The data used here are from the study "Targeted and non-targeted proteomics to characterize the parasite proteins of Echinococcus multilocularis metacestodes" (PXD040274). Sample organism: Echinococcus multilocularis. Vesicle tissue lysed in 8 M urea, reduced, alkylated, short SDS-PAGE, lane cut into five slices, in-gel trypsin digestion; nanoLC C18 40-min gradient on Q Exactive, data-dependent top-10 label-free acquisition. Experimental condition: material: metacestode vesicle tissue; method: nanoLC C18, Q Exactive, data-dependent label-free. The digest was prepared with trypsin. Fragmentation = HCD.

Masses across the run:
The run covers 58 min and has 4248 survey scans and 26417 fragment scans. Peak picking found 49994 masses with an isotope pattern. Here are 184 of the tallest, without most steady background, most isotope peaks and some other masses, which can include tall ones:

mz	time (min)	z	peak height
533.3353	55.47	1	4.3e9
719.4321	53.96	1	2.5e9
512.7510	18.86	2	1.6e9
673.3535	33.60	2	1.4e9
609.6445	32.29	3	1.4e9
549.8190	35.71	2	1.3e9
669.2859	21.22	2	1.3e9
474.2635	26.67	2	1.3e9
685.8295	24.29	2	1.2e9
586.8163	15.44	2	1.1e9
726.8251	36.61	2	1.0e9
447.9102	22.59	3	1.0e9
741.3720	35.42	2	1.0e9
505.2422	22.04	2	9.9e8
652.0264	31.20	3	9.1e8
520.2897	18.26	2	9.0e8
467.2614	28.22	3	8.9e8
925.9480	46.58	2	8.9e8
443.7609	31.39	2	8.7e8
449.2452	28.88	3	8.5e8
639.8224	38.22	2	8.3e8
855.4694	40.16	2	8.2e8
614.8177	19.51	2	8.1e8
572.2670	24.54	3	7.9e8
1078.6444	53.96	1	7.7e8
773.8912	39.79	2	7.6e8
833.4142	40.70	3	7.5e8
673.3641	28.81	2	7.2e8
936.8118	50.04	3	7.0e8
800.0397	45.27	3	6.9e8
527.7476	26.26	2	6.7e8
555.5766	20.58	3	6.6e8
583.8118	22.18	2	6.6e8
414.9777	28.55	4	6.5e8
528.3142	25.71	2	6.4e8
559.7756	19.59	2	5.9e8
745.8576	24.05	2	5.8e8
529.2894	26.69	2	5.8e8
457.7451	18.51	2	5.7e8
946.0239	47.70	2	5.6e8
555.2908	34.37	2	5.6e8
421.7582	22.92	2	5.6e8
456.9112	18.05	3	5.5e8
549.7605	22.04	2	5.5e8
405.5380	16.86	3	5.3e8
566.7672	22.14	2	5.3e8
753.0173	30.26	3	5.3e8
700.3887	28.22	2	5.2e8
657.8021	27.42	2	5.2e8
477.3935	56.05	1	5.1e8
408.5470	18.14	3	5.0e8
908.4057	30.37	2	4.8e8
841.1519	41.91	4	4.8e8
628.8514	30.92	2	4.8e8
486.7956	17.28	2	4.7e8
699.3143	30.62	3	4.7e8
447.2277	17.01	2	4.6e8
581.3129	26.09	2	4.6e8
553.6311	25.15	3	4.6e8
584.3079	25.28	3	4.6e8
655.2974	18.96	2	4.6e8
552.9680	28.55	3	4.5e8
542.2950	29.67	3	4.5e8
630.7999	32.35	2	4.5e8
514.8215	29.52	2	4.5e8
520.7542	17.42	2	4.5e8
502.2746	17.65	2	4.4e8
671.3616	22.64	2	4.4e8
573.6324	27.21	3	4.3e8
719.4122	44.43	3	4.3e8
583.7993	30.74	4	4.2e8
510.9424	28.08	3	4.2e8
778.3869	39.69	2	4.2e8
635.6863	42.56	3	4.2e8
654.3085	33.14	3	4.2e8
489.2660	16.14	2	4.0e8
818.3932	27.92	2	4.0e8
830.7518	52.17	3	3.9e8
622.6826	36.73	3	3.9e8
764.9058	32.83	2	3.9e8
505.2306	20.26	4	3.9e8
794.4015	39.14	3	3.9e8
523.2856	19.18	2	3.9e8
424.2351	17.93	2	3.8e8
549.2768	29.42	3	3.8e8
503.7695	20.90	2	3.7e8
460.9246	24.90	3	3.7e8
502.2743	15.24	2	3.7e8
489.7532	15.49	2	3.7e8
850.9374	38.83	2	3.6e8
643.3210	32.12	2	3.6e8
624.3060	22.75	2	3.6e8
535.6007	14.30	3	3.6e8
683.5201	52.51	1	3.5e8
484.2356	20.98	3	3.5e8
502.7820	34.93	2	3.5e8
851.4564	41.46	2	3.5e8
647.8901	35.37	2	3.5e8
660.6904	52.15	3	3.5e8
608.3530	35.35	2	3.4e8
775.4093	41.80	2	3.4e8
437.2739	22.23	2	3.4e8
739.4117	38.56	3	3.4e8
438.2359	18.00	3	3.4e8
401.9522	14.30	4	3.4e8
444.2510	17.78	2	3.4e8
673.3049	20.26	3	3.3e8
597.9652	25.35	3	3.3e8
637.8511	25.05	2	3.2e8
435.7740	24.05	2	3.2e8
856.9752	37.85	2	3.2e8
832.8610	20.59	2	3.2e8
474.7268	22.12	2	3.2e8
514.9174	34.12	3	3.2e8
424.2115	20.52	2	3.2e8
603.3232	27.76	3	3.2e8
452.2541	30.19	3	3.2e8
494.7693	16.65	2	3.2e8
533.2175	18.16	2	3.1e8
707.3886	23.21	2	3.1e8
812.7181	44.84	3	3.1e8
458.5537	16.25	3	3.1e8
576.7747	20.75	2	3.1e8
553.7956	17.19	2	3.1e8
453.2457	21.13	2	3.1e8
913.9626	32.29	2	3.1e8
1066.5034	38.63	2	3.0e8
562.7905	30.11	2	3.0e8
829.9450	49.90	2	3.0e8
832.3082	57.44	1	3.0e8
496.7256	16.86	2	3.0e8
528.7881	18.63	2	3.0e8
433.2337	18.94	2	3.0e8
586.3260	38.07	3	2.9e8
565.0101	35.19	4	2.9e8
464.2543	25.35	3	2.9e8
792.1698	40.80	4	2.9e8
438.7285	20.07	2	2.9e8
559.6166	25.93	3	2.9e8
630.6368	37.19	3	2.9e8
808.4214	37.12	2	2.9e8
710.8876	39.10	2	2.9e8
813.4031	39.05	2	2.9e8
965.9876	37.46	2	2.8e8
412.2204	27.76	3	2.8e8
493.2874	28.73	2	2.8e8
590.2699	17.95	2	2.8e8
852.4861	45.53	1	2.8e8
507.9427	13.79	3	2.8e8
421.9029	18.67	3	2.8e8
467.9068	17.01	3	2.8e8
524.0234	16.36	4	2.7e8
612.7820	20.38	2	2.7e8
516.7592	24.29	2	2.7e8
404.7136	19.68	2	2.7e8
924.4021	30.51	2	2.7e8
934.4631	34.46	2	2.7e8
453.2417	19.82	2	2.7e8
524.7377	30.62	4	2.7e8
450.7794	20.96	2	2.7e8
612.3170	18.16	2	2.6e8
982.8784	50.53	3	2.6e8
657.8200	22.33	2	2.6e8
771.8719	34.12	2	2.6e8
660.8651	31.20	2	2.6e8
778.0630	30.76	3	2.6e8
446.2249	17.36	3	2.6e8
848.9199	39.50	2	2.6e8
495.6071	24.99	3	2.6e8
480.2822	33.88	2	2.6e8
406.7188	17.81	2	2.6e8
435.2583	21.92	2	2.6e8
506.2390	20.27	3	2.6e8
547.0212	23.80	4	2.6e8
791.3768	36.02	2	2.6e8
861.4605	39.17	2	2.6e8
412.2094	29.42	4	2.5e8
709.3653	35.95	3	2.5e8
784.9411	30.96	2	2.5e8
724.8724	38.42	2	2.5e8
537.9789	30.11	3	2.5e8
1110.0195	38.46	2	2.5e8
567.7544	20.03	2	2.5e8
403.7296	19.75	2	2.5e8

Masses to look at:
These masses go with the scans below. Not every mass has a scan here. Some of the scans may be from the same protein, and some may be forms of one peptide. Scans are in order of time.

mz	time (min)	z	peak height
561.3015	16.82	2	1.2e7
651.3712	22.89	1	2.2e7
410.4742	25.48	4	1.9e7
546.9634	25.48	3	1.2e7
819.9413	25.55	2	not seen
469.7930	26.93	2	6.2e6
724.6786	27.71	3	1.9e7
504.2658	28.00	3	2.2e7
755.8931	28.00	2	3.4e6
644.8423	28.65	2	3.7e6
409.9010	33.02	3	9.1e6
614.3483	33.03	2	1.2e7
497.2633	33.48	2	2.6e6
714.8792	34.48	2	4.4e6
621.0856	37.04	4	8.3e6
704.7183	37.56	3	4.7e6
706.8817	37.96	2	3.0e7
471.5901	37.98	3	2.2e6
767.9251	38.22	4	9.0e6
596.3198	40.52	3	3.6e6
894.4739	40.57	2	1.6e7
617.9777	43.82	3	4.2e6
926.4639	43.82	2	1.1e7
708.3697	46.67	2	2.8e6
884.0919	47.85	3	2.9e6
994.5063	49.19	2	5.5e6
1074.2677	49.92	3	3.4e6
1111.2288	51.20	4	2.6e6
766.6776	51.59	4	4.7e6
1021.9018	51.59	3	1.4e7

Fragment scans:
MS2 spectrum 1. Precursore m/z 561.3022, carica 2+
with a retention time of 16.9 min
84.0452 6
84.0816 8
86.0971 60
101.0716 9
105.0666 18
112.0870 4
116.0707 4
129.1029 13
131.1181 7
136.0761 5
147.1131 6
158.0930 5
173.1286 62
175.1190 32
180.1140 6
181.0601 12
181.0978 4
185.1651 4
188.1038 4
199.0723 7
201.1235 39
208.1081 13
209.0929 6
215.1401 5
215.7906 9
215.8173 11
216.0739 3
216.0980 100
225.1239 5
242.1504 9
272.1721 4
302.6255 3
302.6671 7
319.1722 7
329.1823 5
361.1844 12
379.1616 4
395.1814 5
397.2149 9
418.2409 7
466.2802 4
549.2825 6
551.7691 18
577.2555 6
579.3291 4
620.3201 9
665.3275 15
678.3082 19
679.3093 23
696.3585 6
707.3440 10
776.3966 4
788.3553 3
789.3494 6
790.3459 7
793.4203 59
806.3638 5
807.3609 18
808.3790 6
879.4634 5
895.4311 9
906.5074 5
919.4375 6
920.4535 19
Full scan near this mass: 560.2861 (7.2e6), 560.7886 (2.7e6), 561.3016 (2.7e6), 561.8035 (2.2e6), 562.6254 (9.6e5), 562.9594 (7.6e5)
Annotation: y1 +K at 147.1131; y3 +YR at 466.2802; y6 +PTE at 793.4203; y6++ at 397.2149; y7 +I at 906.5074; b2 +SQ at 216.0980; b3 +I at 329.1823; y1-H2O at 129.1029; y6-NH3 at 776.3966; b2-NH3 at 199.0723; a2 at 188.1038; immonium E-H2O at 84.0452; immonium K-NH3 at 84.0816; immonium L/I at 86.0971; immonium Q at 101.0716; immonium R-NH3 at 112.0870; immonium Y at 136.0761
Possible identities:
  SQIPTEYRK (very high, 99%)
Protein: Non lysosomal glucosylceramidase (EmuJ_000876700, A0A068YFZ6)
Further peaks fit a co-eluting peptide: TVIQTTDADR, charge 2, m/z 560.29; its peaks: y1 at 175.1190; b2 at 201.1235; y3 at 361.1844; y5 at 577.2555; y6 at 678.3082; y7 at 806.3638

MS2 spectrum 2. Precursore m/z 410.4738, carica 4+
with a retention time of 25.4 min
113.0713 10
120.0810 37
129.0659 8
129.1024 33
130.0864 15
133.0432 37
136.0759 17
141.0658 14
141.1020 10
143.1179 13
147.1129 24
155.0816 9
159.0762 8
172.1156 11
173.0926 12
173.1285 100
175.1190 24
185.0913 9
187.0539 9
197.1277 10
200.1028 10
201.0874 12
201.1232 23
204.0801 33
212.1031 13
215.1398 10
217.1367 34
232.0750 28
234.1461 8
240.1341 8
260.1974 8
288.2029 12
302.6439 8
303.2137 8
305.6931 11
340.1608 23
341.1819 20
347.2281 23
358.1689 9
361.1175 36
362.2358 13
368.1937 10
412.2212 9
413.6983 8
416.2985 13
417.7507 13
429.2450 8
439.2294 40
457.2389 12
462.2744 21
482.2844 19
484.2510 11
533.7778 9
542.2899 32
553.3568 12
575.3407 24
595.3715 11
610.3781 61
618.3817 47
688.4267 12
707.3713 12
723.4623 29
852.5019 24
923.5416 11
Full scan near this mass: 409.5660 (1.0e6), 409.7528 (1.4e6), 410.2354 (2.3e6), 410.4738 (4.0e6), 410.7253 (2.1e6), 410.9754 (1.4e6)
Annotation: y1 +K at 147.1129; y2 +R at 303.2137; y3 +L at 416.2985; y4 +H at 553.3568; y5 +G at 610.3781; y5++ at 305.6931; y6 +I at 723.4623; y6++ at 362.2358; y7 +E at 852.5019; y8 +A at 923.5416; y8++ at 462.2744; y9++ +C[Carbamidomethyl] at 542.2899; b6 at 457.2389; y1-NH3 at 130.0864; y7-H2O++ at 417.7507; y9-NH3++ at 533.7778; b3-H2O at 240.1341; b5-H2O at 368.1937; b6-H2O at 439.2294; a2 at 129.1024; a6 at 429.2450; int AGA at 200.1028; int C[Carbamidomethyl]AE at 361.1175; immonium C(cam) at 133.0432
Possible identities:
  VGTAGAVC[Carbamidomethyl]AEIGHLRK (very high, 99%)
Protein: Non lysosomal glucosylceramidase (EmuJ_000876700, A0A068YFZ6)

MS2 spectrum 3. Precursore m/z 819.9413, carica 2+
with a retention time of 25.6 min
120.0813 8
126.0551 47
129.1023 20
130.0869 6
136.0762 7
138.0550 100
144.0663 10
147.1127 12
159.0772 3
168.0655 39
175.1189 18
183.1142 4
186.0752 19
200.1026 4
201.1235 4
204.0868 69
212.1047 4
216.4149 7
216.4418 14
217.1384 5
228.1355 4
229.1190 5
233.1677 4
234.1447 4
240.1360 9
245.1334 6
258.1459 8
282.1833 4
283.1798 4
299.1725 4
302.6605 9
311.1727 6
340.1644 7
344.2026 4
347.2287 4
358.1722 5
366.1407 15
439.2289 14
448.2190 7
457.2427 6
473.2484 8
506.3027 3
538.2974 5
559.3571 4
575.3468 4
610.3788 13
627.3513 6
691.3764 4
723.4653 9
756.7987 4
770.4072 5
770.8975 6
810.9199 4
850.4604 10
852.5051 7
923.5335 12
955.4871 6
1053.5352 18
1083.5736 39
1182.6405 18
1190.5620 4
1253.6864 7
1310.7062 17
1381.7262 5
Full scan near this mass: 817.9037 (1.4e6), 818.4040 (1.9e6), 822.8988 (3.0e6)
The same neutral mass as scan 2, at another charge and at about the same time. Recurring here: that scan's b6, y1, y5, y6, y7 and y8.
Annotation: y1 +K at 147.1127; y5 at 610.3788; y6 +I at 723.4653; y7 +E at 852.5051; y8 +A at 923.5335; y9 +C[Carbamidomethyl] at 1083.5736; y10 +V at 1182.6405; y11 +A at 1253.6864; y11++ at 627.3513; y12 +G at 1310.7062; y13 +A at 1381.7262; y13++ at 691.3764; y15++ +GT at 770.4072; b3 +VGT at 258.1459; b6 +AGA at 457.2427; y1-NH3 at 130.0869; b3-H2O at 240.1360; b4-H2O at 311.1727; b6-H2O at 439.2289; b7-H2O at 538.2974; a2 at 129.1023; p-H2O++ at 810.9199; int AGA at 200.1026; int GAV at 228.1355; int AGAV at 299.1725
Possible identities:
  VGTAGAVC[Carbamidomethyl]AEIGHLRK (very high, 99%)
Protein: Non lysosomal glucosylceramidase (EmuJ_000876700, A0A068YFZ6)

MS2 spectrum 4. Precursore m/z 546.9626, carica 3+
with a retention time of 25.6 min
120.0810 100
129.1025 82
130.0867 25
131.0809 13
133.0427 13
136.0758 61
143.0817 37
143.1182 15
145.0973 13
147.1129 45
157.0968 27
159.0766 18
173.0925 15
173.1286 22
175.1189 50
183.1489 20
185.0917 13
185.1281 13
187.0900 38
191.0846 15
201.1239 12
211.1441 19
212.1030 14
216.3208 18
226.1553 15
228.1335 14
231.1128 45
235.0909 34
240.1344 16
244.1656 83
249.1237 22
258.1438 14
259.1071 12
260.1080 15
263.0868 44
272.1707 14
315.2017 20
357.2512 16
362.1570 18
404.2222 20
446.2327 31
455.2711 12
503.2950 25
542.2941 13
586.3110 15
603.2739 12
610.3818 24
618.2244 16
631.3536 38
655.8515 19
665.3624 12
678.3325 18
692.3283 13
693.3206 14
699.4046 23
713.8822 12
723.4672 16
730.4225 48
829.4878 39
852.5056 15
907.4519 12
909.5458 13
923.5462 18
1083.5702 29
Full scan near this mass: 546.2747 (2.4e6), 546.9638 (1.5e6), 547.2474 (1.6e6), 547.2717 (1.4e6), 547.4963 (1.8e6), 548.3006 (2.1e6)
Same neutral mass as scan 2, in a different charge state and at about the same time. Shared peaks include scan 2's y1, y5, y6, y7, y8 and y9++.
Annotation: y1 +K at 147.1129; y5 at 610.3818; y6 +I at 723.4672; y7 +E at 852.5056; y8 +A at 923.5462; y9 +C[Carbamidomethyl] at 1083.5702; y9++ at 542.2941; y12++ +GAV at 655.8515; b2 +VG at 157.0968; b3 +T at 258.1438; y1-NH3 at 130.0867; b3-H2O at 240.1344; a2 at 129.1025; int GAV at 228.1335; immonium C(cam) at 133.0427
Possible identities:
  VGTAGAVC[Carbamidomethyl]AEIGHLRK (very high, 99%)
Protein: Non lysosomal glucosylceramidase (EmuJ_000876700, A0A068YFZ6)

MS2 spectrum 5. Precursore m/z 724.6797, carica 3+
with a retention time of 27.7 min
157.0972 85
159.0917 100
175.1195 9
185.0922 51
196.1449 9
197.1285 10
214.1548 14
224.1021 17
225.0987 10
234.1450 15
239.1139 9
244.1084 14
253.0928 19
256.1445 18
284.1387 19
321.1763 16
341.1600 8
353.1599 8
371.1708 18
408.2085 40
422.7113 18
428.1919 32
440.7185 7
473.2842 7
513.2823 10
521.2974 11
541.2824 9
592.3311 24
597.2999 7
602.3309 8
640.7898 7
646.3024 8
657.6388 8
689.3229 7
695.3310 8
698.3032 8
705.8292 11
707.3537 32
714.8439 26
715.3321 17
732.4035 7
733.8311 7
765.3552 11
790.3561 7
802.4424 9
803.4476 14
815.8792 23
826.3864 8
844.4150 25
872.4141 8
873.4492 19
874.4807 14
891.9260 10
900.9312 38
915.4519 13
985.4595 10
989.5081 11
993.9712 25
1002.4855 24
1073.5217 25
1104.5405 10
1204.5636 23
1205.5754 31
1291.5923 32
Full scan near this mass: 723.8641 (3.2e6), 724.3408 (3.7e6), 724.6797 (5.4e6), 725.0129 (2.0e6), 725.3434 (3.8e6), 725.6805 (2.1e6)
Annotation: y2 +SK at 234.1450; y3 +S at 321.1763; y4 +S at 408.2085; y5 +I at 521.2974; y6 +A at 592.3311; y7 +D at 707.3537; y8 +H at 844.4150; y8++ at 422.7113; y9 +A at 915.4519; y10 +S at 1002.4855; y11 +A at 1073.5217; y12 +M at 1204.5636; y13 +S at 1291.5923; y13++ at 646.3024; y15++ +TH at 765.3552; y16++ +T at 815.8792; y17++ +I at 872.4141; y18++ +G at 900.9312; y19++ +W at 993.9712; y20+++ +P at 695.3310; b2 +SP at 185.0922; b3 +W at 371.1708; b4 +G at 428.1919; b5 +I at 541.2824; b8++ +TTH at 440.7185; b15++ at 790.3561; y10-NH3 at 985.4595; y14-H2O++ at 705.8292; y18-H2O++ at 891.9260; b3-H2O at 353.1599; a2 at 157.0972; a5 at 513.2823; int HS at 225.0987; int TH at 239.1139; int WG at 244.1084; int HD at 253.0928; int PW-CO at 256.1445; int PW at 284.1387; int PWG at 341.1600; immonium W at 159.0917; y12 M+1 at 1205.5754
Possible identities:
  SPWGITTHSMASAHDAISSSK isolated at M+1 (very high, 99%)
Protein: Non lysosomal glucosylceramidase (EmuJ_000876700, A0A068YFZ6)

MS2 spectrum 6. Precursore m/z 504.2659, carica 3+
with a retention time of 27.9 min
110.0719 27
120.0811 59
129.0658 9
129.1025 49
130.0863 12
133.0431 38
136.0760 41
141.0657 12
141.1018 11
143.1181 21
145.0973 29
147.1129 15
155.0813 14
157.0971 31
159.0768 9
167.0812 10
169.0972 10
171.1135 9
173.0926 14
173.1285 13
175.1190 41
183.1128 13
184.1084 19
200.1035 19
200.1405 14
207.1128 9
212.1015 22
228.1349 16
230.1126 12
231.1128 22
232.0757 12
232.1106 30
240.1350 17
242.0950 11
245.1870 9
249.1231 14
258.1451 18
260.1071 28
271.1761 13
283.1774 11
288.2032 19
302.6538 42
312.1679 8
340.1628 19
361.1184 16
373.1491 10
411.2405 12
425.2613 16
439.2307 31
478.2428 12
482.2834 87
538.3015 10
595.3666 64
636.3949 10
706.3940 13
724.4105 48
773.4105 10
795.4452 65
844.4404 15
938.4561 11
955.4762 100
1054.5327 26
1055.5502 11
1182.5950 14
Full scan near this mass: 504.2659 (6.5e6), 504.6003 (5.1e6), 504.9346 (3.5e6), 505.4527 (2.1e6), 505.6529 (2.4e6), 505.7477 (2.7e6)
Against scan 4, the neutral mass is about 128.09 Da lighter. Shared peaks include that scan's b2 and b3. Moved by the same mass: scan 4's y5 to 482.2834 (y4 here), y6 to 595.3666 (y5 here), y7 to 724.4105 (y6 here), y8 to 795.4452 (y7 here), y9 to 955.4762 (y8 here).
Annotation: y1 +R at 175.1190; y2 +L at 288.2032; y3 +H at 425.2613; y4 +G at 482.2834; y5 +I at 595.3666; y6 +E at 724.4105; y7 +A at 795.4452; y8 +C[Carbamidomethyl] at 955.4762; y8++ at 478.2428; y11 +GAV at 1182.5950; b2 +VG at 157.0971; b3 +T at 258.1451; y2-NH3 at 271.1761; y6-H2O at 706.3940; y8-NH3 at 938.4561; b3-H2O at 240.1350; b6-H2O at 439.2307; b7-H2O at 538.3015; a2 at 129.1025; int AG at 129.0658; int GT-H2O at 141.0657; int AV-CO at 143.1181; int TA-CO at 145.0973; int TA-H2O at 155.0813; int GT at 159.0768; int AV at 171.1135; int TA at 173.0926; int AGA at 200.1035; int GTA-H2O at 212.1015; int GAV at 228.1349; int GTA at 230.1126; int C[Carbamidomethyl]A at 232.0757; int VC[Carbamidomethyl]-CO at 232.1106; int VC[Carbamidomethyl] at 260.1071; int C[Carbamidomethyl]AE at 361.1184; immonium H at 110.0719; immonium C(cam) at 133.0431
Possible identities:
  VGTAGAVC[Carbamidomethyl]AEIGHLR (very high, 99%)
Protein: Non lysosomal glucosylceramidase (EmuJ_000876700, A0A068YFZ6)

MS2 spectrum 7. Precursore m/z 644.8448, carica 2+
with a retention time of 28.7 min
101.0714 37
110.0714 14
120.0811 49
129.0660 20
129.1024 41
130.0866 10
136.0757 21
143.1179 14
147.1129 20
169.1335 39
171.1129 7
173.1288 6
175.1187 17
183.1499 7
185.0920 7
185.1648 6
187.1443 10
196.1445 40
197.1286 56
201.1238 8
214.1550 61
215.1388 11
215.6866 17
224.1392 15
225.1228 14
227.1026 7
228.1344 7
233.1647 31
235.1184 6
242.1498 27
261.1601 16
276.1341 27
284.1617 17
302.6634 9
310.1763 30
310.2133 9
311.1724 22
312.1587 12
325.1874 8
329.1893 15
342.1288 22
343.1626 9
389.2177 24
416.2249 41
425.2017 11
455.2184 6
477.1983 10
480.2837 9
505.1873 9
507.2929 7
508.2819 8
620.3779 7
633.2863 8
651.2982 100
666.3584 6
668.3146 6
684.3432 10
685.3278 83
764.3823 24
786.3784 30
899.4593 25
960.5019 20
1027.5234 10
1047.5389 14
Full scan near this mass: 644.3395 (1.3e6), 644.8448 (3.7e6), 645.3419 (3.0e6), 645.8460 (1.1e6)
Annotation: y1 +K at 147.1129; y2 +Y at 310.1763; y3 +D at 425.2017; y5 +PE at 651.2982; y6 +I at 764.3823; y8 +PV at 960.5019; y9 +S at 1047.5389; b2 +QI at 242.1498; y1-H2O at 129.1024; y1-NH3 at 130.0866; y5-H2O at 633.2863; b2-H2O at 224.1392; b2-NH3 at 225.1228; b3-H2O at 311.1724; b3-NH3 at 312.1587; b5-H2O at 507.2929; b5-NH3 at 508.2819; b6-H2O at 620.3779; a1 at 101.0714; a2 at 214.1550; int SPV at 284.1617; int PVI at 310.2133; int PED at 342.1288; immonium Y at 136.0757
Possible identities:
  QISPVIPEDYK (very high, 99%)
Protein: Non lysosomal glucosylceramidase (EmuJ_000876700, A0A068YFZ6)

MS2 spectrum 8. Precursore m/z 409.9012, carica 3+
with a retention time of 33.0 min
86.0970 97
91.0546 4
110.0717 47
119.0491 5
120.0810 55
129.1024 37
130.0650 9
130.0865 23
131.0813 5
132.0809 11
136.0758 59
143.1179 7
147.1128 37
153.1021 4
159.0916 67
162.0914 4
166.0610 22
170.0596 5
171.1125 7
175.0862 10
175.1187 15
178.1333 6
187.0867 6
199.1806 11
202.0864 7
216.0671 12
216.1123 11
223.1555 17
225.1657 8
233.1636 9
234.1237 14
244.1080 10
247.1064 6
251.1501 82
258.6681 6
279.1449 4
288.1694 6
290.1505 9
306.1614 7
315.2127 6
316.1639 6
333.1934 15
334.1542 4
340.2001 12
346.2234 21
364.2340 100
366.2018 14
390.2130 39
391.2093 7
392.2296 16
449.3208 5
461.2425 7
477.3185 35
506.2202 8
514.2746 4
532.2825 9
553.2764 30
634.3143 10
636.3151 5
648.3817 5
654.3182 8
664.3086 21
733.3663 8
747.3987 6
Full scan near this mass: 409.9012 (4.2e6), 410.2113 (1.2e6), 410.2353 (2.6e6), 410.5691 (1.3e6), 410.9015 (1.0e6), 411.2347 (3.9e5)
Annotation: y1 +K at 147.1128; y2 +W at 333.1934; y3 +G at 390.2130; y4 +Y at 553.2764; y5 +T at 654.3182; b2 +IH at 251.1501; b3 +L at 364.2340; b4 +L at 477.3185; y1-H2O at 129.1024; y1-NH3 at 130.0865; y2-NH3 at 316.1639; y5-H2O at 636.3151; y6-H2O at 733.3663; b3-H2O at 346.2234; a2 at 223.1555; a4 at 449.3208; int GW-CO at 216.1123; int GW at 244.1080; immonium L/I at 86.0970; immonium H at 110.0717; immonium Y at 136.0758; immonium W at 159.0916
Possible identities:
  IHLLPTYGWK (very high, 99%)
Protein: Non lysosomal glucosylceramidase (EmuJ_000876700, A0A068YFZ6)

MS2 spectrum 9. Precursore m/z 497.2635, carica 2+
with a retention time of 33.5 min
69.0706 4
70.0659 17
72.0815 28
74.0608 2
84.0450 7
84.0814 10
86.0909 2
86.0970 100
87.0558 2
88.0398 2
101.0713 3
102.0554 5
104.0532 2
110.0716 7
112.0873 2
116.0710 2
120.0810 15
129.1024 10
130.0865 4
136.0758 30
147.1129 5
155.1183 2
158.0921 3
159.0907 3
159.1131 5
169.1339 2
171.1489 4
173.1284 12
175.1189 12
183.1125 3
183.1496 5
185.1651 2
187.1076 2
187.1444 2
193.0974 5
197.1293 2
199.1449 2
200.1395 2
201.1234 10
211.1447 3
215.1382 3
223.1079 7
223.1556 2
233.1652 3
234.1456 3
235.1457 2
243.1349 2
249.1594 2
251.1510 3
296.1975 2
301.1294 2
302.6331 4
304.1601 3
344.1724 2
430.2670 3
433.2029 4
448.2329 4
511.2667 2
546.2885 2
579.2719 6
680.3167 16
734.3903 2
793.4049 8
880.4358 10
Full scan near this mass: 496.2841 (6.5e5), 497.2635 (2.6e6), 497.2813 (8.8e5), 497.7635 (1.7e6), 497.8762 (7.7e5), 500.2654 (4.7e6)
Annotation: y1 +R at 175.1189; y3 +SW at 448.2329; y4 +M at 579.2719; y5 +T at 680.3167; y6 +I at 793.4049; y7 +S at 880.4358; b2 +IS at 201.1234; y1-NH3 at 158.0921; y2-NH3 at 344.1724; b2-H2O at 183.1125; b3-H2O at 296.1975; a2 at 173.1284; int IT-CO at 187.1444; int IT-H2O at 197.1293; int IT at 215.1382; immonium T at 74.0608; immonium L/I at 86.0970; immonium M at 104.0532; immonium R-NH3 at 112.0873; immonium W at 159.0907
Possible identities:
  ISITMSWR (very high, 99%)
Protein: Non lysosomal glucosylceramidase (EmuJ_000876700, A0A068YFZ6)

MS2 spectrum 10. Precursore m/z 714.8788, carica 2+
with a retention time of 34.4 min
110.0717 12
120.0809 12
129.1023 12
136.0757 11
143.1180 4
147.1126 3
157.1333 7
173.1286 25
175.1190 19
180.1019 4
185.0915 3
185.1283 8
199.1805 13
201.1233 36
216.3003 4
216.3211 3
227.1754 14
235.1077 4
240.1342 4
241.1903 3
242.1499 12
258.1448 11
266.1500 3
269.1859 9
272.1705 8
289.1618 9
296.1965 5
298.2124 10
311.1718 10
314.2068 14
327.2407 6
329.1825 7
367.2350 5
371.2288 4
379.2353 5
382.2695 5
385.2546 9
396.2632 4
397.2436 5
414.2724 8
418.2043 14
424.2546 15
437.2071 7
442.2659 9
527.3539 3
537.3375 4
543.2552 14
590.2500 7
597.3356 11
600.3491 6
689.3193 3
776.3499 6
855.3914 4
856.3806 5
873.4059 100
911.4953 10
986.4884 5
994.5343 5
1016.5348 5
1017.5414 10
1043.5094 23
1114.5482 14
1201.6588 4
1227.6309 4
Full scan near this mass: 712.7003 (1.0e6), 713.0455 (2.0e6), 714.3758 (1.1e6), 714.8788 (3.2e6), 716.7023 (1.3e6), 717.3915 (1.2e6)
Annotation: y1 +R at 175.1190; y2 +N at 289.1618; y3 +E at 418.2043; y5 +GD at 590.2500; y6 +V at 689.3193; y7 +S at 776.3499; y8 +P at 873.4059; y8++ at 437.2071; y9 +L at 986.4884; y10 +G at 1043.5094; y11 +A at 1114.5482; y12 +L at 1227.6309; b2 +SL at 201.1233; b3 +L at 314.2068; b5 +AG at 442.2659; y8-H2O at 855.3914; y8-NH3 at 856.3806; b3-H2O at 296.1965; b4-H2O at 367.2350; b5-H2O at 424.2546; b6-H2O at 537.3375; a2 at 173.1286; a5 at 414.2724; int LA-CO at 157.1333; int PS at 185.0915; int LA at 185.1283; int LL-CO at 199.1805; int LL at 227.1754; int LAG at 242.1499; int LLA at 298.2124; int LPSV at 397.2436
Possible identities:
  SLLAGLPSVGDENR isolated at M+1 (high, 90%)
Protein: Surfeit locus protein 4 (EmuJ_000896600, A0A068YG50)

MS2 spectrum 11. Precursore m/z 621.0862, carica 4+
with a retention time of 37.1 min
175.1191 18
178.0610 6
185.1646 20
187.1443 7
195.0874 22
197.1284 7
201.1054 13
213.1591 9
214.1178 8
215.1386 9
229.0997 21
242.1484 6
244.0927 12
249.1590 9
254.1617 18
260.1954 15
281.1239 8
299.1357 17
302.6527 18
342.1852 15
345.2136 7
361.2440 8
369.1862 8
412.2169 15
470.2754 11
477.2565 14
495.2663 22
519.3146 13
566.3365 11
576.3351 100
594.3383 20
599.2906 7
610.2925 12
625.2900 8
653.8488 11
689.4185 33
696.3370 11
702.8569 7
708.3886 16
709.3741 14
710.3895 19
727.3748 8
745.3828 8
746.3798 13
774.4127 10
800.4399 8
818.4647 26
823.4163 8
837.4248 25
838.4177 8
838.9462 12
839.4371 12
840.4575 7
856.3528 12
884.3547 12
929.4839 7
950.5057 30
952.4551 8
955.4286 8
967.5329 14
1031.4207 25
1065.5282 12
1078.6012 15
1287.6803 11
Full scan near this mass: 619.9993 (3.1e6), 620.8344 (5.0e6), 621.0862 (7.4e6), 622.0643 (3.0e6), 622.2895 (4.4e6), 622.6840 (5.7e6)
Annotation: y2 +IK at 260.1954; y3 +T at 361.2440; y5 +GT at 519.3146; y6 +G at 576.3351; y7 +L at 689.4185; y7++ at 345.2136; y8 +E at 818.4647; y12 at 1287.6803; y13++ +K at 708.3886; b3 +DPR at 369.1862; b6 +PGS at 610.2925; b7 +V at 709.3741; b8 +N at 823.4163; b9 +E at 952.4551; b10 +I at 1065.5282; y8-H2O at 800.4399; y9-NH3 at 929.4839; b13-NH3++ at 702.8569; int PML at 342.1852; int IKPM at 470.2754; int PRPGS at 495.2663; int PRPGSV at 594.3383
Possible identities:
  DPRPGSVNEIKPMLQELGGTTIK isolated at M+1 (very high, 99%)
Protein: Ankyrin: unc (EmuJ_001107000, A0A068YJ55)

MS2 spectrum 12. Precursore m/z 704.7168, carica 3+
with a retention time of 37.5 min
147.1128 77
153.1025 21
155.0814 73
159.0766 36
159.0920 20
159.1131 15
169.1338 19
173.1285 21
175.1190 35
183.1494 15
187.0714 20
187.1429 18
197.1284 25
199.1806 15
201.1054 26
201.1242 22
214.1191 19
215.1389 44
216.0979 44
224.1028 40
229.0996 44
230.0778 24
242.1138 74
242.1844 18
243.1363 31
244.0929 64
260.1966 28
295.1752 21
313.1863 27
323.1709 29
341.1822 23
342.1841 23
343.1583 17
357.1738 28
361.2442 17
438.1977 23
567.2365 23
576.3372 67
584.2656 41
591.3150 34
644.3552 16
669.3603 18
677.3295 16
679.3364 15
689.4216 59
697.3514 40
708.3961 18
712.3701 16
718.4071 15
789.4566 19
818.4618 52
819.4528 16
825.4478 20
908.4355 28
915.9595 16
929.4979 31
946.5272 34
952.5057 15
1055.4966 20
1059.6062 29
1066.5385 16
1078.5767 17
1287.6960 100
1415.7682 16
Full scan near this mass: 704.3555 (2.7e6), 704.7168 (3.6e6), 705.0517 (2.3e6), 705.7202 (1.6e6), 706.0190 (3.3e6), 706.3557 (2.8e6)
Annotation: y1 +K at 147.1128; y2 +I at 260.1966; y3 +T at 361.2442; y6 +GGT at 576.3372; y7 +L at 689.4216; y8 +E at 818.4618; y9 +Q at 946.5272; y10 +L at 1059.6062; y12 +PM at 1287.6960; y12++ at 644.3552; y13++ +K at 708.3961; b2 +PG at 155.0814; b3 +S at 242.1138; b4 +V at 341.1822; b6 +NE at 584.2656; b7 +I at 697.3514; b8 +K at 825.4478; b13++ at 712.3701; y2-H2O at 242.1844; y9-NH3 at 929.4979; b3-H2O at 224.1028; b4-H2O at 323.1709; b5-NH3 at 438.1977; b6-NH3 at 567.2365; b7-H2O at 679.3364; a3 at 214.1191; a4 at 313.1863; a7 at 669.3603; int GT at 159.0766; int TI-CO at 187.1429; int TI-H2O at 197.1284; int PM-CO at 201.1054; int TI at 215.1389; int GGT at 216.0979; int PM at 229.0996; int EI at 243.1363; int NE at 244.0929; int PML at 342.1841; int VNE at 343.1583; int NEI at 357.1738
Possible identities:
  PGSVNEIKPMLQELGGTTIK (very high, 99%)
Protein: Ankyrin: unc (EmuJ_001107000, A0A068YJ55)

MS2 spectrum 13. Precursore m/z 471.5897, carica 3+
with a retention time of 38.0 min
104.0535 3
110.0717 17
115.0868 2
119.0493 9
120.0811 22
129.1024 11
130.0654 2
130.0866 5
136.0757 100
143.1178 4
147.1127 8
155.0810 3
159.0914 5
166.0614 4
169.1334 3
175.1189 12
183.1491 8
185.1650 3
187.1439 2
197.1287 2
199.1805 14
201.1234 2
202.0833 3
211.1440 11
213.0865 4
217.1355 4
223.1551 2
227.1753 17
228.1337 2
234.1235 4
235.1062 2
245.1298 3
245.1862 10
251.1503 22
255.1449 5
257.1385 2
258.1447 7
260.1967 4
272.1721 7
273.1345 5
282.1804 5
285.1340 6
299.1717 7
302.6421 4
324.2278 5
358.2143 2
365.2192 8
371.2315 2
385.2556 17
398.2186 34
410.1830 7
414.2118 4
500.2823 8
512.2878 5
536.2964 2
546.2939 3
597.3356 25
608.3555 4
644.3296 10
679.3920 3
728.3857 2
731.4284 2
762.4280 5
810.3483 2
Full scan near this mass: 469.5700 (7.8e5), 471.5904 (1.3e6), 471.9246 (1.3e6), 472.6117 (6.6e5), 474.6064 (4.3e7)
Annotation: y1 +R at 175.1189; y2 +P at 272.1721; y3 +I at 385.2556; y4 +D at 500.2823; y5 +P at 597.3356; y5++ at 299.1717; b3 +SGI at 258.1447; b4 +L at 371.2315; y2-NH3 at 255.1449; immonium M at 104.0535
Possible identities:
  SGILMSNLPDIPR (very high, 99%)
Protein: Non lysosomal glucosylceramidase (EmuJ_000876700, A0A068YFZ6)

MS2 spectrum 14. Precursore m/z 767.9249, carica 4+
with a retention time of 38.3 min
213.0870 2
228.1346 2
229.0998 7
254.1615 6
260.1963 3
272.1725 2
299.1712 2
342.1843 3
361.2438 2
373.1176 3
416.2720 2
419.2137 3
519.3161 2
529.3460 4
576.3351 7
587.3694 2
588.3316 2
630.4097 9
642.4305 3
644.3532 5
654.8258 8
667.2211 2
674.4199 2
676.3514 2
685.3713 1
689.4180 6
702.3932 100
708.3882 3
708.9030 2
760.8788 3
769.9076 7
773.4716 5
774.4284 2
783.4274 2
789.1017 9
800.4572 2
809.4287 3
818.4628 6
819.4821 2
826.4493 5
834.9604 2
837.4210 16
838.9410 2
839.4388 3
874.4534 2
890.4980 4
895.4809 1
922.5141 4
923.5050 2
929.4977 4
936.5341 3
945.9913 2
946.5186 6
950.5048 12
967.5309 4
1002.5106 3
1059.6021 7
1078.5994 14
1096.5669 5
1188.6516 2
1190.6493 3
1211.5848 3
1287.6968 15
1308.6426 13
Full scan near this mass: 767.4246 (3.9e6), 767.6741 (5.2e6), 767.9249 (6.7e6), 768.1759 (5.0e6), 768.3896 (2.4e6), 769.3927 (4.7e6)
Annotation: y2 +IK at 260.1963; y3 +T at 361.2438; y5 +GT at 519.3161; y6 +G at 576.3351; y7 +L at 689.4180; y8 +E at 818.4628; y9 +Q at 946.5186; y10 +L at 1059.6021; y11 +M at 1190.6493; y12 +P at 1287.6968; y12++ at 644.3532; y22+++ at 789.1017; b5 at 587.3694; b6 +D at 702.3932; b14++ at 769.9076; b15++ +I at 826.4493; b16++ +K at 890.4980; y8-H2O at 800.4572; y9-NH3 at 929.4977; b6-NH3 at 685.3713; int DP at 213.0870; int LGG at 228.1346; int PM at 229.0998; int PR at 254.1615; int PML at 342.1843
Possible identities:
  LAFVRDPRPGSVNEIKPMLQELGGTTIK isolated at M+2 (very high, 98%)
Protein: Ankyrin: unc (EmuJ_001107000, A0A068YJ55)

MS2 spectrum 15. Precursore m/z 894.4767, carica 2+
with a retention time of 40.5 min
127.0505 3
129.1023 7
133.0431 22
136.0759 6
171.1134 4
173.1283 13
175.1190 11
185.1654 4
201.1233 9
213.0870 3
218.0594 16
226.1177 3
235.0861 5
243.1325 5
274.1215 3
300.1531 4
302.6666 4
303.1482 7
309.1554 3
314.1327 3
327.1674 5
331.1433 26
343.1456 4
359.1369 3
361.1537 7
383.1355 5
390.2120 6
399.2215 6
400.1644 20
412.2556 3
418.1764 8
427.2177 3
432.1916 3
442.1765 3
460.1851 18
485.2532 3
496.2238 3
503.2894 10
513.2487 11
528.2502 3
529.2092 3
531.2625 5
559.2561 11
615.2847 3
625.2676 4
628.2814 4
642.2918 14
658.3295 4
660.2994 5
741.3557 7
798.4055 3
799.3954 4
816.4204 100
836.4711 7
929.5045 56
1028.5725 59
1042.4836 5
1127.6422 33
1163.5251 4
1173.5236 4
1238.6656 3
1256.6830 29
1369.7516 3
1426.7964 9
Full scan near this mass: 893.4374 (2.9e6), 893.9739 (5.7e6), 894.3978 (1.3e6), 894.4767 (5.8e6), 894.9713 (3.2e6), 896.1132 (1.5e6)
Annotation: y1 +R at 175.1190; y4 +GGT at 390.2120; y5 +I at 503.2894; y8 +PSE at 816.4204; y9 +L at 929.5045; y10 +V at 1028.5725; y11 +V at 1127.6422; y12 +E at 1256.6830; y14 +GL at 1426.7964; b2 +SI at 201.1233; b3 +C[Carbamidomethyl] at 361.1537; b4 +G at 418.1764; b5 +L at 531.2625; b6 +E at 660.2994; y8-H2O at 798.4055; y8-NH3 at 799.3954; y12-H2O at 1238.6656; b3-H2O at 343.1456; b4-H2O at 400.1644; b5-H2O at 513.2487; b6-H2O at 642.2918; b7-H2O at 741.3557; a2 at 173.1283; int GL at 171.1134; int C[Carbamidomethyl]G at 218.0594; int LE at 243.1325; int IC[Carbamidomethyl] at 274.1215; int GLE at 300.1531; int PSE at 314.1327; int IC[Carbamidomethyl]G at 331.1433; int GLEV at 399.2215; int LPSE at 427.2177; int C[Carbamidomethyl]GLE at 460.1851; immonium C(cam) at 133.0431
Possible identities:
  SIC[Carbamidomethyl]GLEVVLPSEIGGTR isolated at M+1 (very high, 99%)
Protein: Ankyrin: unc (EmuJ_001107000, A0A068YJ55)

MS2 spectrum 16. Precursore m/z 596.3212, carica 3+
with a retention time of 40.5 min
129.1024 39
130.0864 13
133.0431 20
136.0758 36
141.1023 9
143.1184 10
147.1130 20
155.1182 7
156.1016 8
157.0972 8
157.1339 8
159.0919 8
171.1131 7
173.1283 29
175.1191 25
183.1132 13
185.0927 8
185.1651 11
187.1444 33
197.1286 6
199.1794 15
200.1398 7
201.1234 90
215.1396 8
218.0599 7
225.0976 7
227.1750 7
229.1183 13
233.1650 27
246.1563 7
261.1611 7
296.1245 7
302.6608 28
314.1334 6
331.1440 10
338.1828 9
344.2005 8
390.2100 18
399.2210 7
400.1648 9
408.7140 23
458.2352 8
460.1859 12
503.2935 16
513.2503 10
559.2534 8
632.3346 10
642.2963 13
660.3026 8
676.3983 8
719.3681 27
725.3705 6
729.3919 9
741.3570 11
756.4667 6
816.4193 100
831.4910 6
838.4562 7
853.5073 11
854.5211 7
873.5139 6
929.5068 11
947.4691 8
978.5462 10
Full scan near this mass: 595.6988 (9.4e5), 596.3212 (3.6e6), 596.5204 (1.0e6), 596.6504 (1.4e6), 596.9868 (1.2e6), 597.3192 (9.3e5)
Annotation: y1 +R at 175.1191; y4 +GGT at 390.2100; y5 +I at 503.2935; y6 +E at 632.3346; y7 +S at 719.3681; y8 +P at 816.4193; y8++ at 408.7140; y9 +L at 929.5068; b2 +SI at 201.1234; b6 at 660.3026; b2-H2O at 183.1132; b4-H2O at 400.1648; b5-H2O at 513.2503; b6-H2O at 642.2963; b7-H2O at 741.3570; a2 at 173.1283; int GL-CO at 143.1184; int PS-CO at 157.0972; int GL at 171.1131; int PS at 185.0927; int C[Carbamidomethyl]G at 218.0599; int EV at 229.1183; int PSE-H2O at 296.1245; int PSE at 314.1334; int IC[Carbamidomethyl]G at 331.1440; int GLEV at 399.2210; int C[Carbamidomethyl]GLE at 460.1859; immonium C(cam) at 133.0431
Possible identities:
  SIC[Carbamidomethyl]GLEVVLPSEIGGTR (high, 90%)
Protein: Ankyrin: unc (EmuJ_001107000, A0A068YJ55)

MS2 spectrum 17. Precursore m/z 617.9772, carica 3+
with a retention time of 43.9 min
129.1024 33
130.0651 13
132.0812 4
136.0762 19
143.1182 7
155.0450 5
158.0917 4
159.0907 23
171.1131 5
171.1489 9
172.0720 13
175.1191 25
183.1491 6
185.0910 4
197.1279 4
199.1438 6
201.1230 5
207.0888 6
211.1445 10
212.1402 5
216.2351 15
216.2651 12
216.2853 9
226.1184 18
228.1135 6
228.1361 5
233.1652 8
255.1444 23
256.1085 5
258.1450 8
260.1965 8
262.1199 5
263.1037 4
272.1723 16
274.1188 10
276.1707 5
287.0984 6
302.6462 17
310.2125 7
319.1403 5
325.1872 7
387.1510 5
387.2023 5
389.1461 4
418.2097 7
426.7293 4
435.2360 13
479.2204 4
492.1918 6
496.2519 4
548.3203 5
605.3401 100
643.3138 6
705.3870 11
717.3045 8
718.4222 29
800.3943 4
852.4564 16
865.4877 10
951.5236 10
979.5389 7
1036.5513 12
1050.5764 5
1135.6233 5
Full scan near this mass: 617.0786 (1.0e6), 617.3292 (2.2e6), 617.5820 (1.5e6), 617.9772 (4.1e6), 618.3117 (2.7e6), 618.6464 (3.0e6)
Annotation: y1 +R at 175.1191; y2 +P at 272.1723; y3 +Y at 435.2360; y4 +L at 548.3203; y5 +G at 605.3401; y6 +I at 718.4222; y7 +F at 865.4877; y8 +N at 979.5389; y9 +G at 1036.5513; y10 +V at 1135.6233; b2 +WS at 274.1188; b4 +MS at 492.1918; b6 +PQ at 717.3045; y1-NH3 at 158.0917; y2-NH3 at 255.1444; y3-NH3 at 418.2097; b2-H2O at 256.1085; b3-H2O at 387.1510; int IG-CO at 143.1182; int IG at 171.1131; int GN at 172.0720; int SP at 185.0910; int PQ at 226.1184; int QV at 228.1361; int NF at 262.1199; int GNF at 319.1403; int PQV at 325.1872; int PQVGN at 496.2519; immonium Y at 136.0762; immonium W at 159.0907
Possible identities:
  WSMSPQVGNFIGLYPR (very high, 99%)
Protein: Non lysosomal glucosylceramidase (EmuJ_000876700, A0A068YFZ6)

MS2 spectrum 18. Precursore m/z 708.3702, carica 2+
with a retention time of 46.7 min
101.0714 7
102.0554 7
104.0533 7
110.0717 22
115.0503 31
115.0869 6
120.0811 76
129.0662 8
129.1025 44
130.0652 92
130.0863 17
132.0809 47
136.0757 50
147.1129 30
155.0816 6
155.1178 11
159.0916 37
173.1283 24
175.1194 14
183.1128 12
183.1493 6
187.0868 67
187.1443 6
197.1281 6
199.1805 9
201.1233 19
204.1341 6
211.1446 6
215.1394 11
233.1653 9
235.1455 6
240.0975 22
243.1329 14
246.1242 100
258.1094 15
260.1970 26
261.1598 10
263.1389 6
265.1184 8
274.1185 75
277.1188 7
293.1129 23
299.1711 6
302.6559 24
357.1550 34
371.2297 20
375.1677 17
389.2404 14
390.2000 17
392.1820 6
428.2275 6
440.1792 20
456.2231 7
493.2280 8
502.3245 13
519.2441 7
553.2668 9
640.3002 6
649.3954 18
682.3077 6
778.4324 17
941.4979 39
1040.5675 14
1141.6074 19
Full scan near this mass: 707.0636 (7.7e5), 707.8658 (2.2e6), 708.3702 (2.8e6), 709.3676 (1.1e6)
Annotation: y1 +K at 147.1129; y2 +L at 260.1970; y3 +E at 389.2404; y4 +L at 502.3245; y5 +F at 649.3954; y6 +E at 778.4324; y7 +Y at 941.4979; y8 +V at 1040.5675; y9 +T at 1141.6074; b2 +SW at 274.1185; b3 +T at 375.1677; y1-H2O at 129.1025; y1-NH3 at 130.0863; y3-H2O at 371.2297; b3-H2O at 357.1550; b4-H2O at 456.2231; a2 at 246.1242; int TV-CO at 173.1283; int TV-H2O at 183.1128; int TV at 201.1233; int LE-CO at 215.1394; int FL-CO at 233.1653; int VY-CO at 235.1455; int LE at 243.1329; int FL at 261.1598; int VY at 263.1389; int YE-CO at 265.1184; int EF at 277.1188; int YE at 293.1129; int EFL at 390.2000; int VYE at 392.1820; int YEF at 440.1792; int TVYE at 493.2280; int EFLE at 519.2441; int YEFL at 553.2668; immonium E at 102.0554; immonium F at 120.0811; immonium Y at 136.0757; immonium W at 159.0916
Possible identities:
  SWTVYEFLELK isolated at M+1 (very high, 99%)
Protein: Non lysosomal glucosylceramidase (EmuJ_000876700, A0A068YFZ6)

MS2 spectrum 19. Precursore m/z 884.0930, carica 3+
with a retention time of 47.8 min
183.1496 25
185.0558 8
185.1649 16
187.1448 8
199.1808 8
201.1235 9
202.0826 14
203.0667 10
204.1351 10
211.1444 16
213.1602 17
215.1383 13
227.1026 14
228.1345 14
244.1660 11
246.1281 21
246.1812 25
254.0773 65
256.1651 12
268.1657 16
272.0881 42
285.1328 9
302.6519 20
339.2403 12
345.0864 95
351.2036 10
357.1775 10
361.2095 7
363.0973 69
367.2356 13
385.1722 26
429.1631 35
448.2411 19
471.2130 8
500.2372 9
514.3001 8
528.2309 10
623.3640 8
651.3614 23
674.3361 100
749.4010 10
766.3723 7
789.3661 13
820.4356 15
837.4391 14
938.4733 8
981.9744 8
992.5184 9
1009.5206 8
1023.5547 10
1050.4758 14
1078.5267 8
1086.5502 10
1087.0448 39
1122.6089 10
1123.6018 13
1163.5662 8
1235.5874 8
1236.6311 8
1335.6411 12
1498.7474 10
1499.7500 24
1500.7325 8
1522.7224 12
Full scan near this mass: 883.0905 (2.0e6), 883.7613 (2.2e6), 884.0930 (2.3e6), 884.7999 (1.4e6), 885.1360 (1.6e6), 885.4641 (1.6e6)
Annotation: y2 +VK at 246.1812; y3 +D at 361.2095; y4 +S at 448.2411; y6 +PE at 674.3361; y7 +D at 789.3661; y9 +NF at 1050.4758; y10 +L at 1163.5662; y12 +TA at 1335.6411; y19++ at 1086.5502; b2 +DS at 203.0667; b3 +C[Carbamidomethyl] at 363.0973; b2-H2O at 185.0558; b3-H2O at 345.0864; int PIG at 268.1657; int PIGV at 367.2356; int DPES at 429.1631; int FHW at 471.2130; int PIGVF at 514.3001; int PESDV at 528.2309; int PIGVFH at 651.3614; y19++ M+1 at 1087.0448
Possible identities:
  DSC[Carbamidomethyl]LPIGVFHWTALNFDPESDVK isolated at M+3 (very high, 99%)
Protein: Non lysosomal glucosylceramidase (EmuJ_000876700, A0A068YFZ6)

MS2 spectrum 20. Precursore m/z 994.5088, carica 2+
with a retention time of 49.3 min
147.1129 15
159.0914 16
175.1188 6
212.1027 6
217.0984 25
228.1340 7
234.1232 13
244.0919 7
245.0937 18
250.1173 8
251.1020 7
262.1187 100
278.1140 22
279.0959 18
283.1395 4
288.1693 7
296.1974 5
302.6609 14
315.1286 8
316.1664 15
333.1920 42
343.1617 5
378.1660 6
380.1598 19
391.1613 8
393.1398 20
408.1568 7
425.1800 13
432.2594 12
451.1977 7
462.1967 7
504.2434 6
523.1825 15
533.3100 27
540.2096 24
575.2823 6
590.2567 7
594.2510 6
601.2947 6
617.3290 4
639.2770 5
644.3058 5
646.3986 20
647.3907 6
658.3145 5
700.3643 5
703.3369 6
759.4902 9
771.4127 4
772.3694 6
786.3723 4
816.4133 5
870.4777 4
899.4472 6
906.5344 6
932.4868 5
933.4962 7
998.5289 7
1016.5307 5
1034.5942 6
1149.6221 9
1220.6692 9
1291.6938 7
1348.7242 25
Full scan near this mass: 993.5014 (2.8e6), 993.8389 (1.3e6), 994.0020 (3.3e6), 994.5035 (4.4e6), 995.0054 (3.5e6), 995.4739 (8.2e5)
Annotation: y1 +K at 147.1129; y2 +W at 333.1920; y3 +V at 432.2594; y4 +T at 533.3100; y5 +L at 646.3986; y6 +I at 759.4902; y7 +F at 906.5344; y8 +Q at 1034.5942; y9 +D at 1149.6221; y10 +A at 1220.6692; y11 +A at 1291.6938; y12 +G at 1348.7242; b2 +FN at 262.1187; b3 +Y at 425.1800; b4 +D at 540.2096; b5 +V at 639.2770; y2-NH3 at 316.1664; b2-NH3 at 245.0937; b3-NH3 at 408.1568; b4-NH3 at 523.1825; a2 at 234.1232; int VGA at 228.1340; int DQ at 244.0919; int NY-CO at 250.1173; int YD-CO at 251.1020; int NY at 278.1140; int YD at 279.0959; int ADQ at 315.1286; int DVGA at 343.1617; int YDV at 378.1660; int DQF at 391.1613; int NYD at 393.1398; int ADQF at 462.1967; int DQFI at 504.2434; immonium W at 159.0914
Possible identities:
  FNYDVGAADQFILTVWK isolated at M+1 (high, 90%)
Protein: Non lysosomal glucosylceramidase (EmuJ_000876700, A0A068YFZ6)

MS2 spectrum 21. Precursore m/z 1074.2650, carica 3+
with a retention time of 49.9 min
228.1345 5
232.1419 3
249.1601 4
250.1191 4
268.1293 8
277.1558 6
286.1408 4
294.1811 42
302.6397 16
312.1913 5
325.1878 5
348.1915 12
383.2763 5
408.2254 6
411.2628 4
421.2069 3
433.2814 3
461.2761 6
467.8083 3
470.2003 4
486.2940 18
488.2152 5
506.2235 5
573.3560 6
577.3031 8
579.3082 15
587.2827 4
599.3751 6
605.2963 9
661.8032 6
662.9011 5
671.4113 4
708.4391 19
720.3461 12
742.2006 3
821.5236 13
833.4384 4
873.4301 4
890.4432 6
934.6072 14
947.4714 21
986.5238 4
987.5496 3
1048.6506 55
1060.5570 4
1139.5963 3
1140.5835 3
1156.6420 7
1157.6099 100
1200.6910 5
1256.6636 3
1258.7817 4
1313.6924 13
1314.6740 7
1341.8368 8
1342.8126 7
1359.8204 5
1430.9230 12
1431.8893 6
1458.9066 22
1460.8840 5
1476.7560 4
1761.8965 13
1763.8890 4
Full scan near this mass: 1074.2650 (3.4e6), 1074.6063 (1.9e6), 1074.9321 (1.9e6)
Annotation: y2 +GR at 232.1419; y7 at 720.3461; y9 +GI at 890.4432; y10 +G at 947.4714; y11 +L at 1060.5570; y12 +P at 1157.6099; y12++ at 579.3082; y14 +GV at 1313.6924; y15 +Y at 1476.7560; y18 +PST at 1761.8965; b3 +RLL at 383.2763; b6 +PID at 708.4391; b7 +I at 821.5236; b7++ at 411.2628; b8 +L at 934.6072; b8++ at 467.8083; b9 +N at 1048.6506; b10++ +P at 573.3560; b11 +L at 1258.7817; b13 +TV at 1458.9066; y9-NH3 at 873.4301; y12-H2O at 1139.5963; y12-NH3 at 1140.5835; b12-H2O at 1341.8368; b12-NH3 at 1342.8126; b12-H2O++ at 671.4113; int LN at 228.1345; int PST-H2O at 268.1293; int PST at 286.1408; int PLT-H2O at 294.1811; int PLT at 312.1913; int LNP at 325.1878; int TYGV at 421.2069; int PSTYG at 506.2235; int PSTYGV at 605.2963
Possible identities:
  RLLPIDILNPLTVPSTYGVPLGGIGC[Carbamidomethyl]GTIGR isolated at M+1 (very high, 99%)
Protein: Non lysosomal glucosylceramidase (EmuJ_000876700, A0A068YFZ6)

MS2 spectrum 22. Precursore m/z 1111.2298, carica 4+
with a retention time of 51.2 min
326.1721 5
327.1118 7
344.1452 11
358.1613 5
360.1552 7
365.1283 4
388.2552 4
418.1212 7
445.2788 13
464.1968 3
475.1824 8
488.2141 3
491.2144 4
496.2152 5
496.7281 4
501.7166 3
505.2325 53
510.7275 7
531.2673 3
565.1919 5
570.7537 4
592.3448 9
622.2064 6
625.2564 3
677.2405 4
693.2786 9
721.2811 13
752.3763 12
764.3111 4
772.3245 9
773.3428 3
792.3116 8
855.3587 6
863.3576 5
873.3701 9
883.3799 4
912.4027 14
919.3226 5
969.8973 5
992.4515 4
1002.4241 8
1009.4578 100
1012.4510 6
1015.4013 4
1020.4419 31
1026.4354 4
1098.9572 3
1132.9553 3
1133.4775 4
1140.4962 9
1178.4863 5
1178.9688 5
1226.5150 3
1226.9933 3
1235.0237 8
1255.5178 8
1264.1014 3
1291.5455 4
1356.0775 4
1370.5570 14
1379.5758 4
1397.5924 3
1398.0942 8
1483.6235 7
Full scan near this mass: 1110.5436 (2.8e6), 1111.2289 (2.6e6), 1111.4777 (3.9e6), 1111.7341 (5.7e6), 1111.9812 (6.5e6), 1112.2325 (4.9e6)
Annotation: y4 at 388.2552; y5 +G at 445.2788; y6 +F at 592.3448; y7 +C[Carbamidomethyl] at 752.3763; y8 +C[Carbamidomethyl] at 912.4027; y9 +P at 1009.4578; y9++ at 505.2325; y10 +M at 1140.4962; y10++ at 570.7537; y11 +D at 1255.5178; y12 +D at 1370.5570; y13 +I at 1483.6235; b4 at 496.2152; b5 +E at 625.2564; b6 +F at 772.3245; b7 +T at 873.3701; b8 +F at 1020.4419; b8++ at 510.7275; b11 +PFD at 1379.5758; b16++ at 969.8973; b17++ +L at 1026.4354; b20++ +SGC[Carbamidomethyl] at 1178.4863; b21++ +L at 1235.0237; b22++ +L at 1291.5455; b23++ +E at 1356.0775; y9-NH3++ at 496.7281; b7-H2O at 855.3587; b8-H2O at 1002.4241; b8-H2O++ at 501.7166; b21-NH3++ at 1226.5150; b24-H2O++ at 1397.5924; b24-NH3++ at 1398.0942; a8 at 992.4515; int IDD at 344.1452; int PFD at 360.1552; int C[Carbamidomethyl]FG at 365.1283; int PC[Carbamidomethyl]C[Carbamidomethyl] at 418.1212; int C[Carbamidomethyl]FGV at 464.1968; int PFDD at 475.1824; int FIDD at 491.2144; int PC[Carbamidomethyl]C[Carbamidomethyl]F at 565.1919; int PC[Carbamidomethyl]C[Carbamidomethyl]FG at 622.2064; int PFDDSD at 677.2405; int PC[Carbamidomethyl]C[Carbamidomethyl]FGV at 721.2811
Possible identities:
  HKDDEFTFPFDDSDNQLSGC[Carbamidomethyl]LLETFIDDMPC[Carbamidomethyl]C[Carbamidomethyl]FGVAAK (very high, 99%)
Protein: Non lysosomal glucosylceramidase (EmuJ_000876700, A0A068YFZ6)

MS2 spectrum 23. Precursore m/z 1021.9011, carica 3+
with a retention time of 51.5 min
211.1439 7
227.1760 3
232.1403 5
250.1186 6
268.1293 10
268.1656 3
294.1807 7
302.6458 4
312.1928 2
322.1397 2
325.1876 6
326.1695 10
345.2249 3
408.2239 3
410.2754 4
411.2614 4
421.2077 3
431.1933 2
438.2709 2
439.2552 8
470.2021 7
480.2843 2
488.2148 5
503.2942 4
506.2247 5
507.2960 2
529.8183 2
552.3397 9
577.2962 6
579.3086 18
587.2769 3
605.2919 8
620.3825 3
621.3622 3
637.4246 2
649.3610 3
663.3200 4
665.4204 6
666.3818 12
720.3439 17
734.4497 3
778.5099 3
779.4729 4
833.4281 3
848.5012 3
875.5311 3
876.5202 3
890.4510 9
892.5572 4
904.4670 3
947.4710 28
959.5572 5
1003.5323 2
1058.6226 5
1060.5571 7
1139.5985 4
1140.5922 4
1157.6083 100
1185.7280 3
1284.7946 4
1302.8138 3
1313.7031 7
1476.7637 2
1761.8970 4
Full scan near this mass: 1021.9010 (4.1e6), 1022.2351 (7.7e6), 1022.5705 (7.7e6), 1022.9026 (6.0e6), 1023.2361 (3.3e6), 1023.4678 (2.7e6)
Annotation: y2 +GR at 232.1403; y3 +I at 345.2249; y5 +GT at 503.2942; y6 +C[Carbamidomethyl] at 663.3200; y7 +G at 720.3439; y8 +I at 833.4281; y9 +G at 890.4510; y10 +G at 947.4710; y11 +L at 1060.5571; y12 +P at 1157.6083; y12++ at 579.3086; y14 +GV at 1313.7031; y15 +Y at 1476.7637; y18 +PST at 1761.8970; b2 +LL at 227.1760; b5 +PID at 552.3397; b6 +I at 665.4204; b7 +L at 778.5099; b8 +N at 892.5572; b12 at 1302.8138; y12-H2O at 1139.5985; y12-NH3 at 1140.5922; b8-NH3 at 875.5311; b11-H2O at 1185.7280; b12-H2O at 1284.7946; a6 at 637.4246; int LP at 211.1439; int PLG at 268.1656; int PLT-H2O at 294.1807; int PLT at 312.1928; int TYG at 322.1397; int LNP at 325.1876; int PID at 326.1695; int PLTV at 411.2614; int TYGV at 421.2077; int ILNP at 438.2709; int LPID at 439.2552; int PSTYG at 506.2247; int PSTYGV at 605.2919; int PIDILN at 666.3818
Possible identities:
  LLPIDILNPLTVPSTYGVPLGGIGC[Carbamidomethyl]GTIGR (very high, 99%)
Protein: Non lysosomal glucosylceramidase (EmuJ_000876700, A0A068YFZ6)

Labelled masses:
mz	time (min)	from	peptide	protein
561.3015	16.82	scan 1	SQIPTEYRK	Non lysosomal glucosylceramidase (A0A068YFZ6)
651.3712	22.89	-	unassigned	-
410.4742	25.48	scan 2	VGTAGAVC[Carbamidomethyl]AEIGHLRK	Non lysosomal glucosylceramidase (A0A068YFZ6)
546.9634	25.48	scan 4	VGTAGAVC[Carbamidomethyl]AEIGHLRK	Non lysosomal glucosylceramidase (A0A068YFZ6)
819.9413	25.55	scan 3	VGTAGAVC[Carbamidomethyl]AEIGHLRK	Non lysosomal glucosylceramidase (A0A068YFZ6)
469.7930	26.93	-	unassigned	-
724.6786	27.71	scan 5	SPWGITTHSMASAHDAISSSK isolated at M+1	Non lysosomal glucosylceramidase (A0A068YFZ6)
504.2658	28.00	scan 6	VGTAGAVC[Carbamidomethyl]AEIGHLR	Non lysosomal glucosylceramidase (A0A068YFZ6)
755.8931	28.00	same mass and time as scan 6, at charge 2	VGTAGAVC[Carbamidomethyl]AEIGHLR	Non lysosomal glucosylceramidase (A0A068YFZ6)
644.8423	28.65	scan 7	QISPVIPEDYK	Non lysosomal glucosylceramidase (A0A068YFZ6)
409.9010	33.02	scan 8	IHLLPTYGWK	Non lysosomal glucosylceramidase (A0A068YFZ6)
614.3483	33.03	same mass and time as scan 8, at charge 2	IHLLPTYGWK	Non lysosomal glucosylceramidase (A0A068YFZ6)
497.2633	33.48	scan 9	ISITMSWR	Non lysosomal glucosylceramidase (A0A068YFZ6)
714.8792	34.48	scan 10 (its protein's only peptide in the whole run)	SLLAGLPSVGDENR isolated at M+1	Surfeit locus protein 4 (A0A068YG50) (rests on one peptide)
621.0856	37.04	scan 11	DPRPGSVNEIKPMLQELGGTTIK isolated at M+1	Ankyrin: unc (A0A068YJ55)
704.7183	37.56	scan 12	PGSVNEIKPMLQELGGTTIK	Ankyrin: unc (A0A068YJ55)
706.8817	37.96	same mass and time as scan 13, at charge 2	SGILMSNLPDIPR	Non lysosomal glucosylceramidase (A0A068YFZ6)
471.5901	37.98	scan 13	SGILMSNLPDIPR	Non lysosomal glucosylceramidase (A0A068YFZ6)
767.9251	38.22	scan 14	LAFVRDPRPGSVNEIKPMLQELGGTTIK isolated at M+2	Ankyrin: unc (A0A068YJ55)
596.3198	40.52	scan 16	SIC[Carbamidomethyl]GLEVVLPSEIGGTR	Ankyrin: unc (A0A068YJ55)
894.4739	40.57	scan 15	SIC[Carbamidomethyl]GLEVVLPSEIGGTR isolated at M+1	Ankyrin: unc (A0A068YJ55)
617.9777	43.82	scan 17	WSMSPQVGNFIGLYPR	Non lysosomal glucosylceramidase (A0A068YFZ6)
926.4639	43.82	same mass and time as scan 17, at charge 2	WSMSPQVGNFIGLYPR	Non lysosomal glucosylceramidase (A0A068YFZ6)
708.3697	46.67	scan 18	SWTVYEFLELK isolated at M+1	Non lysosomal glucosylceramidase (A0A068YFZ6)
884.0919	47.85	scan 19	DSC[Carbamidomethyl]LPIGVFHWTALNFDPESDVK isolated at M+3	Non lysosomal glucosylceramidase (A0A068YFZ6)
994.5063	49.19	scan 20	FNYDVGAADQFILTVWK isolated at M+1	Non lysosomal glucosylceramidase (A0A068YFZ6)
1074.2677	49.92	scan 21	RLLPIDILNPLTVPSTYGVPLGGIGC[Carbamidomethyl]GTIGR isolated at M+1	Non lysosomal glucosylceramidase (A0A068YFZ6)
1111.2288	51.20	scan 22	HKDDEFTFPFDDSDNQLSGC[Carbamidomethyl]LLETFIDDMPC[Carbamidomethyl]C[Carbamidomethyl]FGVAAK	Non lysosomal glucosylceramidase (A0A068YFZ6)
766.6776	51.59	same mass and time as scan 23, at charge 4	LLPIDILNPLTVPSTYGVPLGGIGC[Carbamidomethyl]GTIGR	Non lysosomal glucosylceramidase (A0A068YFZ6)
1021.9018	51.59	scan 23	LLPIDILNPLTVPSTYGVPLGGIGC[Carbamidomethyl]GTIGR	Non lysosomal glucosylceramidase (A0A068YFZ6)

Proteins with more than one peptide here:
- Scans 1, 2, 3, 4, 5, 6, 7, 8, 9, 13, 17, 18, 19, 20, 21, 22 and 23: 15 peptides of Non lysosomal glucosylceramidase (EmuJ_000876700, A0A068YFZ6). These scans cover residues 12-21, 39-51, 56-64, 66-96, 112-128, 155-181, 188-229, 242-295 and 332-352 of its 984 residues.
- Scans 11, 12, 14, 15 and 16: 4 peptides of Ankyrin: unc (EmuJ_001107000, A0A068YJ55). These scans cover residues 1453-1480 and 1487-1503 of its 1934 residues.